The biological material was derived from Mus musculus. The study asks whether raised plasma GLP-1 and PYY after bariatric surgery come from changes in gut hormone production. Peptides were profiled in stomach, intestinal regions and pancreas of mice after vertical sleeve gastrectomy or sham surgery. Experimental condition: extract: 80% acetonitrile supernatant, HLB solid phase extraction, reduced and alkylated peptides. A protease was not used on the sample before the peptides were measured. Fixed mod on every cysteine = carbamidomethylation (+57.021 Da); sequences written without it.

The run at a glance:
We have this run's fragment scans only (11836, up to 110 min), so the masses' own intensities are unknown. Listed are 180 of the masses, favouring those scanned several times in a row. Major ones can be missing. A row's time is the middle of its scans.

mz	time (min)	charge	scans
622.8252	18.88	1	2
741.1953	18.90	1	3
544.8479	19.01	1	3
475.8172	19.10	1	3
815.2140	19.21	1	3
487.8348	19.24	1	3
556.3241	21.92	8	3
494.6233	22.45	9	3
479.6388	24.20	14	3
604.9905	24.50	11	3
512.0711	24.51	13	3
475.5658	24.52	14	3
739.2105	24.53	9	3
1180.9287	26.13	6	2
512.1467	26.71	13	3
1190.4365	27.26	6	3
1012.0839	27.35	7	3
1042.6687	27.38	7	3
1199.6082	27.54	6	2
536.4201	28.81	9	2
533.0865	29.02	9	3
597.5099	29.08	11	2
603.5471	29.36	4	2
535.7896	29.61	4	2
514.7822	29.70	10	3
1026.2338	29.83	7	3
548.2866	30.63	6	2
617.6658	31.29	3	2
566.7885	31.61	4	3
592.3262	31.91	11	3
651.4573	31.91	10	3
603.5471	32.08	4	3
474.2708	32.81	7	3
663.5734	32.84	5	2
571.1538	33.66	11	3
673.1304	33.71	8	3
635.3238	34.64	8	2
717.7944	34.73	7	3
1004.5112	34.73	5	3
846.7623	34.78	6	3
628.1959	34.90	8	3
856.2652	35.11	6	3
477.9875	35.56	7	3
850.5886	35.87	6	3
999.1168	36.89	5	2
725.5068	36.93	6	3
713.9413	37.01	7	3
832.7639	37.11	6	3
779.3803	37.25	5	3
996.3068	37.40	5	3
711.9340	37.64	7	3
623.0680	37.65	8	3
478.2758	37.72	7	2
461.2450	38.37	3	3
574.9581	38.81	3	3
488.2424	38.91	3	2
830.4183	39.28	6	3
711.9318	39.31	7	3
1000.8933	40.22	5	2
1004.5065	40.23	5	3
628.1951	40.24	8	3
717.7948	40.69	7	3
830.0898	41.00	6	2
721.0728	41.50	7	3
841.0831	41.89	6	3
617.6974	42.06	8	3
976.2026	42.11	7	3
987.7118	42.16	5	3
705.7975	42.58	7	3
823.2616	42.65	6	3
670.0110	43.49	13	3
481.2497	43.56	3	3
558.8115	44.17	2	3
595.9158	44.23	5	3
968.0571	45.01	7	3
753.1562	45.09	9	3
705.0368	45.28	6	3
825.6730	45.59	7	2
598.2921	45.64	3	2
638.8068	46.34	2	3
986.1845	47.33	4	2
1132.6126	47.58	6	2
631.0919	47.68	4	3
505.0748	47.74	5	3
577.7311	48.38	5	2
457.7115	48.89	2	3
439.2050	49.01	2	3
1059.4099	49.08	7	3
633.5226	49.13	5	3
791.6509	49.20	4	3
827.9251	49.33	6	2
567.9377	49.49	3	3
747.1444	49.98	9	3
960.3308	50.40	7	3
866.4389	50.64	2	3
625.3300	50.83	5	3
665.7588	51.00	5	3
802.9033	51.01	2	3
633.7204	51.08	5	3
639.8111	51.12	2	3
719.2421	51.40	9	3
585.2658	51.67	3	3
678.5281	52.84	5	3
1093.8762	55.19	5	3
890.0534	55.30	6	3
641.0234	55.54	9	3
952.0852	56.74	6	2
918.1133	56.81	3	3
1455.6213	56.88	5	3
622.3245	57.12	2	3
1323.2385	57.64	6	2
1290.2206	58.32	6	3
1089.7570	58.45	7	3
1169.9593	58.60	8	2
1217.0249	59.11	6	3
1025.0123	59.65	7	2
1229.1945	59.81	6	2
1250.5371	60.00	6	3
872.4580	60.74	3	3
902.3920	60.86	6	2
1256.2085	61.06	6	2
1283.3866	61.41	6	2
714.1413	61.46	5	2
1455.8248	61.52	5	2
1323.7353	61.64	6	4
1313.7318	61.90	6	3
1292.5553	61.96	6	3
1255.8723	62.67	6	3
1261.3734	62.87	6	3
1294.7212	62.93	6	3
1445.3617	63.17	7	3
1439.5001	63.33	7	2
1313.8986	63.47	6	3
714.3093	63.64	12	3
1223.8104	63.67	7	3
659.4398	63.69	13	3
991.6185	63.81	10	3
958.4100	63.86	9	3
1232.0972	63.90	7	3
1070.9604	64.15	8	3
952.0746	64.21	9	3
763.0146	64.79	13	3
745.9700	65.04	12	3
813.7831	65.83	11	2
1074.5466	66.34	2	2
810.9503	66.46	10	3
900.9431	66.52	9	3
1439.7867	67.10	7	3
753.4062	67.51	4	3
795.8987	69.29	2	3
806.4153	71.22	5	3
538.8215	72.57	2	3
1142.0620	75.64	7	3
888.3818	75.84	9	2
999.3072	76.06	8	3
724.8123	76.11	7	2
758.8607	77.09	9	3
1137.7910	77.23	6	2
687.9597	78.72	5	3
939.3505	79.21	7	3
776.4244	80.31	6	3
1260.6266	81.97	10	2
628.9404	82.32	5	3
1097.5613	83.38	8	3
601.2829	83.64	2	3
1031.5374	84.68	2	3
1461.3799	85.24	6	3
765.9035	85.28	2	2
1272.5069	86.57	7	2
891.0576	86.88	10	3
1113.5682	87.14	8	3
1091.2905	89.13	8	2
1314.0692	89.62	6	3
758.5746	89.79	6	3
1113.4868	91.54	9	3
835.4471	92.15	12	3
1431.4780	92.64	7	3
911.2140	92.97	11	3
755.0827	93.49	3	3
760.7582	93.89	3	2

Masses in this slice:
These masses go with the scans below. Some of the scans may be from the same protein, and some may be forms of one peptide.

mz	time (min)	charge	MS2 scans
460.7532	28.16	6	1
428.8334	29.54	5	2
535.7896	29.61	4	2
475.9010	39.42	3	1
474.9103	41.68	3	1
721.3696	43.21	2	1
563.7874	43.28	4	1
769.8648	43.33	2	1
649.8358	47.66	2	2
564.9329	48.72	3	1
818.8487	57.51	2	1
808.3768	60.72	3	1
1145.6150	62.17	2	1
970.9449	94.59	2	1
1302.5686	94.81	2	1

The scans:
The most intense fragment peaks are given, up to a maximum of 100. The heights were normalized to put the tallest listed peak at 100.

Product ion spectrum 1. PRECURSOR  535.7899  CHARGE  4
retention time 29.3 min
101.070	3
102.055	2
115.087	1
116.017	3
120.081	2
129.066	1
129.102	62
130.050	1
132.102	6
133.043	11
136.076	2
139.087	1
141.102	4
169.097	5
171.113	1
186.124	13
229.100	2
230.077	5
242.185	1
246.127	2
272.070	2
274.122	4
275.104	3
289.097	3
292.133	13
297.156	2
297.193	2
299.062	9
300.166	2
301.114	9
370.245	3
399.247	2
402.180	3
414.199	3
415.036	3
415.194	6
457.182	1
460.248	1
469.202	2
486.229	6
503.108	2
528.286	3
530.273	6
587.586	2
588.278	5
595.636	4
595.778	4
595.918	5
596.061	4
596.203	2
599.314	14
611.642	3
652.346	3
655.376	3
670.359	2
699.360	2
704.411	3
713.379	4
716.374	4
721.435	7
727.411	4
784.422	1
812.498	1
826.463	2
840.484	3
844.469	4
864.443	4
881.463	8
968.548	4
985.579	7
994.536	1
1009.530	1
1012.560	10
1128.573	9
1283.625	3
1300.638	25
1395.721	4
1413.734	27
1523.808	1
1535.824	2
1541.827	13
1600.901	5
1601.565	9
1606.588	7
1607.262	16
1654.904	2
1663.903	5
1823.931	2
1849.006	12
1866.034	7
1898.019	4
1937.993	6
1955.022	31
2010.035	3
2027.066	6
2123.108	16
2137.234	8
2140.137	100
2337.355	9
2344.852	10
Possible identities:
  GKNDAIKIGACPAKKPAQCL	almost certain, 99%
From: Antileukoproteinase (Slpi, P97430)
Fragment annotation: 101.07 immonium Q, 132.10 y(1), 133.04 immonium C(cam), 169.10 b(2)-NH3, 186.12 b(2), 274.12 y(2)-H2O, 289.10 GAC internal, 292.13 y(2), 297.16 PAQ internal, 297.19 PAK internal, 300.17 b(3), 301.11 NDA internal, 370.25 KIGA internal, 402.18 y(3)-H2O, 414.20 NDAI internal, 415.19 b(4), 469.20 b(5)-NH3, 486.23 b(5), 588.28 y(5), 599.31 b(6), 652.35 y(18)+++, 670.36 b(19)+++, 699.36 y(6)-NH3, 716.37 y(6), 727.41 b(7), 812.50 a(8), 840.48 b(8), 844.47 y(7), 968.55 b(10), 1012.56 y(9), 1128.57 b(11), 1283.63 y(12)-NH3, 1300.64 y(12), 1413.73 y(13), 1535.82 b(15)-NH3, 1541.83 y(14), 1654.90 y(15), 1823.93 y(17)-NH3, 1849.01 b(18), 1937.99 y(18)-NH3, 1955.02 y(18), 2140.14 precursor

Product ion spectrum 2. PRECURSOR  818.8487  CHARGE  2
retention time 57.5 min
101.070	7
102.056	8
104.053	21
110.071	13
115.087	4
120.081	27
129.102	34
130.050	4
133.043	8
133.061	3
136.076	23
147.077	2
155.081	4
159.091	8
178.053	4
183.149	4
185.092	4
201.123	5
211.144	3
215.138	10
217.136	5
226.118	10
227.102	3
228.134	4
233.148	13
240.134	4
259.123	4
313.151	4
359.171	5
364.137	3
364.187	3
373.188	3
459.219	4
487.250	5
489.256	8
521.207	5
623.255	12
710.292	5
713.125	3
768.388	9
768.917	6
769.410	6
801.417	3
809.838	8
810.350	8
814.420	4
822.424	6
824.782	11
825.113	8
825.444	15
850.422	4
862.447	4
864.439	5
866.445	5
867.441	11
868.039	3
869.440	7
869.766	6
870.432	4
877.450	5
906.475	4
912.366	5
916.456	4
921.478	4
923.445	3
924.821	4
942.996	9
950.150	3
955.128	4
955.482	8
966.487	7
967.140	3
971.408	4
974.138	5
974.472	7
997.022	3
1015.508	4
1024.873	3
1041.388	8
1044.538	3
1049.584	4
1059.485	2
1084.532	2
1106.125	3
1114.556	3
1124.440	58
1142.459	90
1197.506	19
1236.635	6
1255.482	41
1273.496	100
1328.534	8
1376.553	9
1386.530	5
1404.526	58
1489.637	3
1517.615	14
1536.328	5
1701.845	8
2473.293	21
Possible identities:
  PSQMEHAMETMMLT	almost certain, 98%
From: Protein S100-A10 (S100a10, P08207)
Fragment annotation: 101.07 immonium Q, 102.06 y(1)-H2O, 104.05 immonium M, 110.07 immonium H, 185.09 b(2), 215.14 y(2)-H2O, 233.15 y(2), 313.15 b(3), 364.14 TMM internal, 364.19 y(3), 521.21 b(9)++, 710.29 b(6), 809.84 precursor-H2O++, 912.37 b(8), 1124.44 b(10)-H2O, 1142.46 b(10), 1255.48 b(11)-H2O, 1273.50 b(11), 1386.53 b(12)-H2O, 1404.53 b(12), 1517.62 b(13)

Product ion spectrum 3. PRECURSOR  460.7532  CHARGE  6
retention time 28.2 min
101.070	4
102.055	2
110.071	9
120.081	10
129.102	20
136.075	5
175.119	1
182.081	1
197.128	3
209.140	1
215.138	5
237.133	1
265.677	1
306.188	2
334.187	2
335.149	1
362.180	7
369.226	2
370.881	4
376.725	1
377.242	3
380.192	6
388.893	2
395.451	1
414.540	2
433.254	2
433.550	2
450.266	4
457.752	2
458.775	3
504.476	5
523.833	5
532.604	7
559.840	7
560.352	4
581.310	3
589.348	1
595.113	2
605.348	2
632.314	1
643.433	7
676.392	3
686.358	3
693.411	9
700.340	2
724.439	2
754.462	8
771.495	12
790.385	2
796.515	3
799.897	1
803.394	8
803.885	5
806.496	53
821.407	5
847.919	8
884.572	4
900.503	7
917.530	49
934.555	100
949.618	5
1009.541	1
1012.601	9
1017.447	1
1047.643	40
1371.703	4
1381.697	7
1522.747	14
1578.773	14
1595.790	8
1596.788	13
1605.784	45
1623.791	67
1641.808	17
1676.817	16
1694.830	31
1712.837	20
Possible identities:
  ELHVKPGGQHREDGTALQLAKRRY	highly likely, 90%
From: Desmoglein-3 (Dsg3, O35902)
Fragment annotation: 101.07 immonium Q, 102.06 a(1), 110.07 immonium H, 136.08 immonium Y, 182.08 y(1), 209.14 HV-CO internal, 215.14 a(2), 237.13 HV internal, 362.18 b(3)-H2O, 380.19 b(3), 457.75 precursor-H2O^6, 559.84 y(9)++, 589.35 b(5)-H2O, 605.35 y(4)-NH3, 676.39 y(5)-NH3, 693.41 y(5), 806.50 y(6), 821.41 b(15)++, 847.92 b(16)-H2O++, 917.53 y(7)-NH3, 934.56 y(7), 1047.64 y(8), 1522.75 b(14)-H2O, 1623.79 b(15)-H2O, 1641.81 b(15), 1694.83 b(16)-H2O, 1712.84 b(16)

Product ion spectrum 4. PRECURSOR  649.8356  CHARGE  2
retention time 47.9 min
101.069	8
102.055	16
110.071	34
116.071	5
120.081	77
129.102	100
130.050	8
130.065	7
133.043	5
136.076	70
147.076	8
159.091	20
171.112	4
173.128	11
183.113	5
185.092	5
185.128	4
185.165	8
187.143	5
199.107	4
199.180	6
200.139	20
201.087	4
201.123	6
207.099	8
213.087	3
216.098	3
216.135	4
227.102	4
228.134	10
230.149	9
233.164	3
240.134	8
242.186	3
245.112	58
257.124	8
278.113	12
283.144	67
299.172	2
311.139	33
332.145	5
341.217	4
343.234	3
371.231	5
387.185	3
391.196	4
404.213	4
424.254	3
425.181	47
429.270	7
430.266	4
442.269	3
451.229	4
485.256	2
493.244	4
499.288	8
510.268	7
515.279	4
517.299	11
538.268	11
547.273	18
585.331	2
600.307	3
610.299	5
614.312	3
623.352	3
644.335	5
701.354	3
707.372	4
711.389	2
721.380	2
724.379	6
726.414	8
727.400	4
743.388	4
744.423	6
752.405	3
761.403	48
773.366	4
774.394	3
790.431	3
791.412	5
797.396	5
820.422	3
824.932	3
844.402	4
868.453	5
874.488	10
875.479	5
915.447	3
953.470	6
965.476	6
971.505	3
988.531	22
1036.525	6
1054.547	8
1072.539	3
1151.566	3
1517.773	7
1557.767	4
Possible identities:
  FYNILTKSSPE	highly likely, 95%
From: Retinoid-inducible serine carboxypeptidase (Scpep1, Q920A5)
Fragment annotation: 102.06 immonium E, 120.08 immonium F, 130.05 y(1)-H2O, 136.08 immonium Y, 185.09 SP internal, 200.14 NI-CO internal, 216.14 KS internal, 227.10 y(2)-H2O, 228.13 NI internal, 230.15 TK internal, 245.11 y(2), 278.11 YN internal, 283.14 a(2), 311.14 b(2), 332.15 y(3), 341.22 NIL internal, 343.23 LTK internal, 391.20 YNI internal, 404.21 TKSS internal, 425.18 b(3), 430.27 LTKS internal, 442.27 NILT internal, 510.27 a(4), 538.27 b(4), 547.27 y(5), 743.39 y(7)-H2O, 752.41 b(6), 761.40 y(7), 874.49 y(8), 971.51 y(9)-NH3, 988.53 y(9), 1054.55 b(9)

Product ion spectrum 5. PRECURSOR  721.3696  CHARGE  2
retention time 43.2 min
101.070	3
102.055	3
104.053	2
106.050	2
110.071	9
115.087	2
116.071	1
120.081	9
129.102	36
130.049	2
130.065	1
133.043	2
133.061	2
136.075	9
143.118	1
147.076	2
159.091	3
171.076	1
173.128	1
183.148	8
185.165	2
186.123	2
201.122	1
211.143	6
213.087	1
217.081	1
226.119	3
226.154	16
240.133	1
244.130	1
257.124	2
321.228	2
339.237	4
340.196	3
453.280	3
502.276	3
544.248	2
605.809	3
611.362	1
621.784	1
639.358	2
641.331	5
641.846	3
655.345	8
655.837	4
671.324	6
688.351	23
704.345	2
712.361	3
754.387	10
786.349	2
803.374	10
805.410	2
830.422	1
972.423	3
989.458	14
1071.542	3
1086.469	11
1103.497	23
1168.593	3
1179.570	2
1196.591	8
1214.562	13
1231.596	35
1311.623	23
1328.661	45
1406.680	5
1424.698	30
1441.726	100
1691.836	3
Possible identities:
  LPKNWDWRNVN	highly likely, 90%
From: Cathepsin Z (Ctsz, Q9WUU7)
Fragment annotation: 133.06 y(1), 159.09 immonium W, 183.15 a(2), 211.14 b(2), 226.15 PK internal, 321.23 b(3)-H2O, 339.24 b(3), 340.20 PKN internal, 453.28 b(4), 502.28 y(4), 544.25 KNWD internal, 605.81 b(9)++, 611.36 a(5), 639.36 b(5), 655.35 b(10)++, 671.32 y(5)-NH3, 688.35 y(5), 712.36 precursor-H2O++, 754.39 b(6), 786.35 y(6)-NH3, 803.37 y(6), 972.42 y(7)-NH3, 989.46 y(7), 1086.47 y(8)-NH3, 1103.50 y(8), 1214.56 y(9)-NH3, 1231.60 y(9), 1311.62 y(10)-NH3, 1328.66 y(10), 1441.73 precursor

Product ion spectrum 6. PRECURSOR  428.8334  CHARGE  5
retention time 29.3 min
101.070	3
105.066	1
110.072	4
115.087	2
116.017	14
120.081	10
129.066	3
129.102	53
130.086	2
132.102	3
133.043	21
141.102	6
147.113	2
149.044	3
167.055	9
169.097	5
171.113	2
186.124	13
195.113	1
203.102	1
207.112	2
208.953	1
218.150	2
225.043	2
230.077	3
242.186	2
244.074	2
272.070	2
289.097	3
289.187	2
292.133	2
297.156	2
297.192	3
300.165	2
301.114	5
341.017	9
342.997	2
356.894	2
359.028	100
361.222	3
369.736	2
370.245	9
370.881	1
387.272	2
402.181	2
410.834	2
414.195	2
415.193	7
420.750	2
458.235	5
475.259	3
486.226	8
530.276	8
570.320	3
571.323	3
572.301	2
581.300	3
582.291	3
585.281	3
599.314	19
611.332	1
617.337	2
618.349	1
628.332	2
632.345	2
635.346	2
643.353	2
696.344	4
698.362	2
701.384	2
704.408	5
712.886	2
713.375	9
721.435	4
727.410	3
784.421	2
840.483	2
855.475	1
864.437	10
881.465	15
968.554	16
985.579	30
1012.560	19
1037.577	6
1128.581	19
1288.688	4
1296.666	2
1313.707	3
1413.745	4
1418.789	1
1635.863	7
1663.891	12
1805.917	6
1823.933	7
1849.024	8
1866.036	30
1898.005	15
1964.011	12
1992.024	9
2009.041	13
Same neutral mass as scan 1, in a different charge state and at about the same time. Recurring here: that scan's b(8), b(10), b(11), b(18), y(1), y(2), y(9) and y(13).
Possible identities:
  GKNDAIKIGACPAKKPAQCL	almost certain, 99%
From: Antileukoproteinase (Slpi, P97430)
Fragment annotation: 101.07 immonium Q, 132.10 y(1), 133.04 immonium C(cam), 169.10 b(2)-NH3, 186.12 b(2), 289.10 GAC internal, 292.13 y(2), 297.16 PAQ internal, 297.19 PAK internal, 300.17 b(3), 301.11 NDA internal, 370.25 KIGA internal, 402.18 y(3)-H2O, 414.20 NDAI internal, 415.19 b(4), 420.75 b(8)++, 458.24 a(5), 486.23 b(5), 571.32 a(6), 581.30 b(6)-H2O, 582.29 b(6)-NH3, 599.31 b(6), 712.89 b(14)++, 727.41 b(7), 840.48 b(8), 968.55 b(10), 1012.56 y(9), 1128.58 b(11), 1296.67 b(13), 1413.75 y(13), 1823.93 y(17)-NH3, 1849.02 b(18), 1992.02 b(19)-NH3, 2009.04 b(19)

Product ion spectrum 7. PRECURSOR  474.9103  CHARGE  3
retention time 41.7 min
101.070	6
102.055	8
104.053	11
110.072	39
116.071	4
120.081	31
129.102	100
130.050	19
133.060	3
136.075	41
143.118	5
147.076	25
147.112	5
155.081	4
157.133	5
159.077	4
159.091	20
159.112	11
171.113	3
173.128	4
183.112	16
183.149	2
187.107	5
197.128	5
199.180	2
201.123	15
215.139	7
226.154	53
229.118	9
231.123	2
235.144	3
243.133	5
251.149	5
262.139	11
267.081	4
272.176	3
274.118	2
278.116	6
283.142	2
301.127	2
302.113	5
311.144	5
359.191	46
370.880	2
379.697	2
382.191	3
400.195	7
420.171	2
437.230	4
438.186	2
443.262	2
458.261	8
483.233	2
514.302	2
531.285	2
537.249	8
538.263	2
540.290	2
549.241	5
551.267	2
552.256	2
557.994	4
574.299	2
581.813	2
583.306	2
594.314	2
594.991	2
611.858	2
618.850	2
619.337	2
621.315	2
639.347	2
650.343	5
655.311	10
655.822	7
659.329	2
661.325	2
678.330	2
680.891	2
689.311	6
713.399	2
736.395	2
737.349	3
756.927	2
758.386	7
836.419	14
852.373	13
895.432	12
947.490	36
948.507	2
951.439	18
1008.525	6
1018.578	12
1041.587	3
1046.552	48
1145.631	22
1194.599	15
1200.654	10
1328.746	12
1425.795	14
Possible identities:
  LDWIHHYVPKD	almost certain, 99%
From: Tryptase (Tpsab1, Q02844)
Fragment annotation: 110.07 immonium H, 136.08 immonium Y, 159.09 immonium W, 201.12 a(2), 229.12 b(2), 262.14 y(2), 359.19 y(3), 379.70 y(6)++, 400.20 HYV internal, 437.23 WIH internal, 438.19 HHY internal, 458.26 y(4), 483.23 b(7)++, 551.27 IHHY internal, 552.26 DWIH internal, 621.32 y(5), 655.31 y(10)++, 758.39 y(6), 895.43 y(7), 1008.53 y(8), 1194.60 y(9)

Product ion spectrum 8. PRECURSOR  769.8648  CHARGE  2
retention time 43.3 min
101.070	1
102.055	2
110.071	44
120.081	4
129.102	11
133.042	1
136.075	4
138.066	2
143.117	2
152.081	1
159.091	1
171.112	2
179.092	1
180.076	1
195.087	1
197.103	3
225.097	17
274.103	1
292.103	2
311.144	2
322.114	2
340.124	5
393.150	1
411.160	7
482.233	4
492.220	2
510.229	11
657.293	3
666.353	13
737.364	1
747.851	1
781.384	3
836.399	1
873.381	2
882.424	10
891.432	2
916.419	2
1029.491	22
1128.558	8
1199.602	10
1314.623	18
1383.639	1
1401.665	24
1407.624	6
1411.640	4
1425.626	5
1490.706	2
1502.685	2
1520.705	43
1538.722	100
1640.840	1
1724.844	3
Possible identities:
  HSDAVFTDNYTRL	almost certain, 99%
From: VIP peptides (Vip, P32648)
Fragment annotation: 110.07 immonium H, 120.08 immonium F, 136.08 immonium Y, 143.12 AV-CO internal, 171.11 AV internal, 197.10 a(2), 225.10 b(2), 274.10 SDA internal, 322.11 b(3)-H2O, 340.12 b(3), 393.15 b(4)-H2O, 411.16 b(4), 482.23 a(5), 492.22 b(5)-H2O, 510.23 b(5), 657.29 b(6), 666.35 y(5), 781.38 y(6), 873.38 b(8), 882.42 y(7), 1029.49 y(8), 1128.56 y(9), 1199.60 y(10), 1314.62 y(11), 1383.64 y(12)-H2O, 1401.67 y(12), 1407.62 b(12), 1538.72 precursor

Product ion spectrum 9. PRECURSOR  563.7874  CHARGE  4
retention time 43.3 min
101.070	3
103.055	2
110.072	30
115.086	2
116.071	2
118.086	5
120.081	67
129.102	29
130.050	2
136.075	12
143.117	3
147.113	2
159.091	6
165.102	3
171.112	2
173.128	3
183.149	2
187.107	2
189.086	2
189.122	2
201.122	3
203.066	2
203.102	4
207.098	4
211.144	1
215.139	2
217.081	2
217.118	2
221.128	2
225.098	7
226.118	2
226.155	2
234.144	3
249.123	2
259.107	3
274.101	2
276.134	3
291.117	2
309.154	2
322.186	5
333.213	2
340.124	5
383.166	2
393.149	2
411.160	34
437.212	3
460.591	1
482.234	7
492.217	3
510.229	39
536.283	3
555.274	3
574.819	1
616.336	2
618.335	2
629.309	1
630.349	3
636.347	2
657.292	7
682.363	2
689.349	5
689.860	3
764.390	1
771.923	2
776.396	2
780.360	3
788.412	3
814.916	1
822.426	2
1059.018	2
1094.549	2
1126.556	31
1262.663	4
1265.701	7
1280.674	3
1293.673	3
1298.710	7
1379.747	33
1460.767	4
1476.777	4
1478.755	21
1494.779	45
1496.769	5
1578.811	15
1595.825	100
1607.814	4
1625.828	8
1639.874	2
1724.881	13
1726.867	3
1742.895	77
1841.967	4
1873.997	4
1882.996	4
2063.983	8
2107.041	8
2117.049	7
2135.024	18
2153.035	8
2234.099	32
Against scan 8, this peptide measures about 713.41 Da heavier. Recurring here: that scan's b(2), b(3), b(4), b(5) and b(6). Moved by the same mass: that scan's y(5) to 1379.75 (y(11) here), y(6) to 1494.78 (y(12) here), y(7) to 1595.83 (y(13) here), y(8) to 1742.90 (y(14) here), y(9) to 1841.97 (y(15) here).
Possible identities:
  HSDAVFTDNYTRLRKQMAV	almost certain, 99%
From: VIP peptides (Vip, P32648)
Fragment annotation: 101.07 immonium Q, 110.07 immonium H, 118.09 y(1), 120.08 immonium F, 136.08 immonium Y, 171.11 y(2)-H2O, 189.09 TD-CO internal, 189.12 y(2), 203.07 SD internal, 217.08 TD internal, 221.13 FT-CO internal, 225.10 b(2), 249.12 FT internal, 274.10 SDA internal, 340.12 b(3), 383.17 a(4), 393.15 b(4)-H2O, 411.16 b(4), 460.59 y(11)+++, 482.23 a(5), 492.22 b(5)-H2O, 510.23 b(5), 657.29 b(6), 1059.02 b(18)-H2O++, 1126.56 precursor++, 1265.70 y(10), 1379.75 y(11), 1476.78 y(12)-H2O, 1494.78 y(12), 1578.81 y(13)-NH3, 1595.83 y(13), 1724.88 y(14)-H2O, 1742.90 y(14), 1841.97 y(15), 2063.98 b(17), 2107.04 a(18), 2117.05 b(18)-H2O, 2135.02 b(18)

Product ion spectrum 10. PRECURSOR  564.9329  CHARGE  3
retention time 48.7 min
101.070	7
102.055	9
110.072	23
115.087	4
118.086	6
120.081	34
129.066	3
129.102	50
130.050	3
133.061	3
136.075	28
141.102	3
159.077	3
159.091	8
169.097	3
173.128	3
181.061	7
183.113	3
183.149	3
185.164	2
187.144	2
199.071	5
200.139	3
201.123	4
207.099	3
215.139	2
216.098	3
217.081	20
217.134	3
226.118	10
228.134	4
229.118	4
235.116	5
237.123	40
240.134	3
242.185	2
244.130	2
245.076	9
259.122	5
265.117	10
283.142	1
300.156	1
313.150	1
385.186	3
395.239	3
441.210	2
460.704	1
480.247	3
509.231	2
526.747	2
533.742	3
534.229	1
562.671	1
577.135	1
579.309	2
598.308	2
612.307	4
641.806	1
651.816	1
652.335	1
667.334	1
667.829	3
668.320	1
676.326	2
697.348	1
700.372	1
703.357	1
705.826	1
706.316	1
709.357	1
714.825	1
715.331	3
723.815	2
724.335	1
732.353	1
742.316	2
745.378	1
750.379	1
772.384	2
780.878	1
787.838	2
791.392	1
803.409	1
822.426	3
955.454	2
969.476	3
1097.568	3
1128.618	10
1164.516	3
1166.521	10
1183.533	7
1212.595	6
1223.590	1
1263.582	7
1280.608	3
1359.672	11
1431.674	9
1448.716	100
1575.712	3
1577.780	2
Possible identities:
  DEPQSQWDKVKDFA	almost certain, 99%
From: Apolipoprotein A-I (Apoa1, Q00623)
Fragment annotation: 101.07 immonium Q, 102.06 immonium E, 120.08 immonium F, 159.09 immonium W, 216.10 QS internal, 217.08 a(2), 226.12 PQ internal, 237.12 y(2), 244.13 DK internal, 245.08 b(2), 313.15 PQS internal, 441.21 PQSQ internal, 480.25 y(4), 579.31 y(5), 612.31 y(10)++, 667.33 y(11)-H2O++, 667.83 y(11)-NH3++, 676.33 y(11)++, 742.32 PQSQWD internal, 780.88 y(13)-NH3++, 822.43 y(7), 1223.59 y(10), 1431.67 y(12)-NH3, 1448.72 y(12), 1577.78 y(13)

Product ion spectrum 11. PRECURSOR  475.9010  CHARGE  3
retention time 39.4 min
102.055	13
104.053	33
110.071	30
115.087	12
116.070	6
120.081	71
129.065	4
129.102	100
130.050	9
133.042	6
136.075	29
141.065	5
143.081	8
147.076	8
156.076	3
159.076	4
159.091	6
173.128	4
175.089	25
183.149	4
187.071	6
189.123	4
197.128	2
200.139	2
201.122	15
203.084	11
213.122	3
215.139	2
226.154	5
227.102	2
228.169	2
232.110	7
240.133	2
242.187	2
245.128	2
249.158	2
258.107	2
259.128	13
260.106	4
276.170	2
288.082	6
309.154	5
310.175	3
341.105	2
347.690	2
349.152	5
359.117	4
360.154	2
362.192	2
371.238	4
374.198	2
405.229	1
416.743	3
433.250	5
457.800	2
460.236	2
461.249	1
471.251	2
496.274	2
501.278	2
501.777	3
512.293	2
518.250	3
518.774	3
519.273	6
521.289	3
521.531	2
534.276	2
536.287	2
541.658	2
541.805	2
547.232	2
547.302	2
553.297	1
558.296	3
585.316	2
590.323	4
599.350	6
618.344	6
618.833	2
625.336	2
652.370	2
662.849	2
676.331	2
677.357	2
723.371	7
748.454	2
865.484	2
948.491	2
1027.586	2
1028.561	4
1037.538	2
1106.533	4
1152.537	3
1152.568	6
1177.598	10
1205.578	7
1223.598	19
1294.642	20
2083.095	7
Possible identities:
  MAADGDFKIKCVA	almost certain, 99%
From: Galectin-1 (Lgals1, P16045)
Fragment annotation: 104.05 immonium M, 120.08 immonium F, 133.04 immonium C(cam), 175.09 a(2), 189.12 y(2), 203.08 b(2), 258.11 AAD internal, 288.08 DGD internal, 349.15 y(3), 359.12 ADGD internal, 433.25 y(7)++, 519.27 y(9)++, 590.32 y(5), 865.48 y(7), 1037.54 y(9), 1152.57 y(10), 1205.58 y(11)-H2O, 1223.60 y(11), 1294.64 y(12)

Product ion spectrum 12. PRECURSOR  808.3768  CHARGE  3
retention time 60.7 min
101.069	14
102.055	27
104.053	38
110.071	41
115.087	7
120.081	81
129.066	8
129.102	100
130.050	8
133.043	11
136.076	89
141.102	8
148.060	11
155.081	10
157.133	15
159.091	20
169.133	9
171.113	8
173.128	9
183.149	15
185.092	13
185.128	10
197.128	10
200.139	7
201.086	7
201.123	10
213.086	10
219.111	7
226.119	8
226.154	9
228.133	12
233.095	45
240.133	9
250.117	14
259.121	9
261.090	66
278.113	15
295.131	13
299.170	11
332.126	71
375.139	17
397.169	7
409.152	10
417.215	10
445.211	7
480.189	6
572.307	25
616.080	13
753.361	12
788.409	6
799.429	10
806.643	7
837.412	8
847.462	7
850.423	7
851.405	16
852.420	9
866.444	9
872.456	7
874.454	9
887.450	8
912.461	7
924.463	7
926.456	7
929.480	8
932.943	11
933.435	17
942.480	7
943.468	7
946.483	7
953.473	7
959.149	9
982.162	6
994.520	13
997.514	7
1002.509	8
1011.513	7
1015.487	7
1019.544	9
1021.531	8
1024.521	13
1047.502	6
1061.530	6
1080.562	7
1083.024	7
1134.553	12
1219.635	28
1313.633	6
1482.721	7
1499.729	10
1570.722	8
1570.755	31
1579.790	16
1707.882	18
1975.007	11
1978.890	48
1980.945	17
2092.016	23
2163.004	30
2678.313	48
Possible identities:
  MEAINYMAADGDFKIKCVAFE	almost certain, 99%
From: Galectin-1 (Lgals1, P16045)
Fragment annotation: 102.06 immonium E, 104.05 immonium M, 120.08 immonium F, 130.05 y(1)-H2O, 133.04 immonium C(cam), 136.08 immonium Y, 148.06 y(1), 157.13 AI-CO internal, 171.11 VA internal, 185.13 AI internal, 200.14 IN-CO internal, 201.09 EA internal, 219.11 AF internal, 228.13 IN internal, 233.10 a(2), 250.12 NY-CO internal, 261.09 b(2), 278.11 NY internal, 295.13 y(2), 299.17 AIN internal, 332.13 b(3), 409.15 NYM internal, 417.22 a(4), 445.21 b(4), 480.19 NYMA internal, 753.36 y(6), 851.41 y(15)++, 866.44 y(7), 932.94 y(16)++, 994.52 y(8), 1313.63 y(11), 1482.72 y(13)-NH3, 1499.73 y(13), 1570.76 y(14), 1978.89 y(17), 2092.02 y(18), 2163.00 y(19)

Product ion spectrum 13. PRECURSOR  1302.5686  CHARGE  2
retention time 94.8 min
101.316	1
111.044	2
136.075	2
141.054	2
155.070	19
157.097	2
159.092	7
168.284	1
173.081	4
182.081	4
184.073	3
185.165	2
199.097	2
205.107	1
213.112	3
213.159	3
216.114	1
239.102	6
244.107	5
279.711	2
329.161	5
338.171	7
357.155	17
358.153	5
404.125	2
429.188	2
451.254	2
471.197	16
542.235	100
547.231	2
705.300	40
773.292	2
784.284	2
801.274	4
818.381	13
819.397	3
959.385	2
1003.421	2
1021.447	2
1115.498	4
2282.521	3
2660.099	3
Possible identities:
  [Acetyl]-AGWNAYIDSLMADGTCQDAAIVGY	highly likely, 90%
From: Profilin-1 (Pfn1, P62962)
Fragment annotation: 136.08 immonium Y, 157.10 VG internal, 159.09 immonium W, 182.08 y(1), 185.17 IV-CO internal, 213.16 IV internal, 216.11 GW-CO internal, 239.10 y(2), 244.11 GW internal, 329.16 a(3), 338.17 y(3), 357.16 b(3), 358.15 GWN internal, 404.13 CQD internal, 429.19 GWNA internal, 451.25 y(4), 471.20 b(4), 542.24 b(5), 705.30 b(6), 818.38 b(7), 1003.42 b(9)-NH3

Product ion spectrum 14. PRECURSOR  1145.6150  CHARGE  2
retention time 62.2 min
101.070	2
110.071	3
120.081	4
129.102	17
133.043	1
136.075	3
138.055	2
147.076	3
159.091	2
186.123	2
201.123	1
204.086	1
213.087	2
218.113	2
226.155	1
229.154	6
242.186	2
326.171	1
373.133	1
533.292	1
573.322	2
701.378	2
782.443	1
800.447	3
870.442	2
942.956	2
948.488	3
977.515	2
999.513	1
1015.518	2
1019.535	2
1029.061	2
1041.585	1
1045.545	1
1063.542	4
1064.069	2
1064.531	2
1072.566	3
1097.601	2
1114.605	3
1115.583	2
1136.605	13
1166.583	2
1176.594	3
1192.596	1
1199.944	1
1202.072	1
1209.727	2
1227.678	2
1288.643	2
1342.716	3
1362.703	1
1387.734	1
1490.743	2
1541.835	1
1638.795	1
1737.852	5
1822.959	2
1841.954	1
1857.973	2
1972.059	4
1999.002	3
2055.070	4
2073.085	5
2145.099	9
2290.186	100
Possible identities:
  ETLKTQVQSVIDKASETLTAQ	almost certain, 99%
From: Apolipoprotein A-I (Apoa1, Q00623)
Fragment annotation: 101.07 immonium Q, 147.08 y(1), 213.09 b(2)-H2O, 218.11 y(2), 326.17 b(3)-H2O, 533.29 y(5), 573.32 b(5), 701.38 b(6), 782.44 b(7)-H2O, 800.45 b(7), 870.44 b(16)-H2O++, 948.49 y(9), 977.52 b(18)-H2O++, 1015.52 b(9), 1063.54 y(10), 1064.07 b(20)-NH3++, 1072.57 b(20)++, 1097.60 b(10)-NH3, 1114.61 b(10), 1136.61 precursor-H2O++, 1176.59 y(11), 1227.68 b(11), 1342.72 b(12), 1362.70 y(13), 1490.74 y(14), 1541.84 b(14), 1841.95 b(17)-NH3, 1972.06 b(18), 2055.07 b(19)-H2O, 2073.09 b(19)

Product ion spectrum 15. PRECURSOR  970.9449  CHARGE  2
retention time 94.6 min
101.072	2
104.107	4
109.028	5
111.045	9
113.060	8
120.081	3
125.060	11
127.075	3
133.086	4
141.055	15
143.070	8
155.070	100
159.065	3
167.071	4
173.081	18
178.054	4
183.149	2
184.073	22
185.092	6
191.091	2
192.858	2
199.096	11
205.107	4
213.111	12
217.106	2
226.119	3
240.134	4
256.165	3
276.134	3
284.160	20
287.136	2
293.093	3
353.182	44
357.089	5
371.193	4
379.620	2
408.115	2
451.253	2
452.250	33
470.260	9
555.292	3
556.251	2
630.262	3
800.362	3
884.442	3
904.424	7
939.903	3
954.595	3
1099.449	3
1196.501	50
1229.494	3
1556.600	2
Possible identities:
  [Acetyl]-AAVSVFQPPVGGFSFDNC	highly likely, 90%
From: Proteasome subunit beta type-7 (Psmb7, P70195)
Fragment annotation: 101.07 immonium Q, 120.08 immonium F, 185.09 b(2), 256.17 a(3), 284.16 b(3), 293.09 y(2), 353.18 b(4)-H2O, 371.19 b(4), 408.12 y(3), 452.25 b(5)-H2O, 470.26 b(5), 555.29 PPVGGF internal, 1099.45 y(10), 1196.50 y(11)

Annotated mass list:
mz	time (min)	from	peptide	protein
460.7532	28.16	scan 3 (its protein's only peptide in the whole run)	ELHVKPGGQHREDGTALQLAKRRY	Dsg3 (rests on one peptide)
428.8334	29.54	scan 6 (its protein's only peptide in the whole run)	GKNDAIKIGACPAKKPAQCL	Slpi (rests on one peptide)
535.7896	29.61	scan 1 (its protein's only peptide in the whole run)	GKNDAIKIGACPAKKPAQCL	Slpi (rests on one peptide)
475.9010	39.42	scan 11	MAADGDFKIKCVA	Lgals1
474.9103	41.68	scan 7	LDWIHHYVPKD	Tpsab1
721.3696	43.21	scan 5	LPKNWDWRNVN	Ctsz
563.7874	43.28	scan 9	HSDAVFTDNYTRLRKQMAV	Vip
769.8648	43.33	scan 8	HSDAVFTDNYTRL	Vip
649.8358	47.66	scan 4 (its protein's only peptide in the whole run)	FYNILTKSSPE	Scpep1 (rests on one peptide)
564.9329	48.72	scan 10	DEPQSQWDKVKDFA	Apoa1
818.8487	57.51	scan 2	PSQMEHAMETMMLT	S100a10
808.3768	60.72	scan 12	MEAINYMAADGDFKIKCVAFE	Lgals1
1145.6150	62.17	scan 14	ETLKTQVQSVIDKASETLTAQ	Apoa1
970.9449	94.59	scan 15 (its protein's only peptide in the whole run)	[Acetyl]-AAVSVFQPPVGGFSFDNC	Psmb7 (rests on one peptide)
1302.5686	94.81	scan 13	[Acetyl]-AGWNAYIDSLMADGTCQDAAIVGY	Pfn1

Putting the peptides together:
- Scans 8 and 9: 2 peptides of VIP peptides (Vip, P32648). These scans cover residues 125-143 of its 170 residues.
- Scans 10 and 14: 2 peptides of Apolipoprotein A-I (Apoa1, Q00623). These scans cover residues 25-38 and 244-264 of its 264 residues.
- Scans 11 and 12: 2 peptides of Galectin-1 (Lgals1, P16045). These scans cover residues 115-135 of its 135 residues.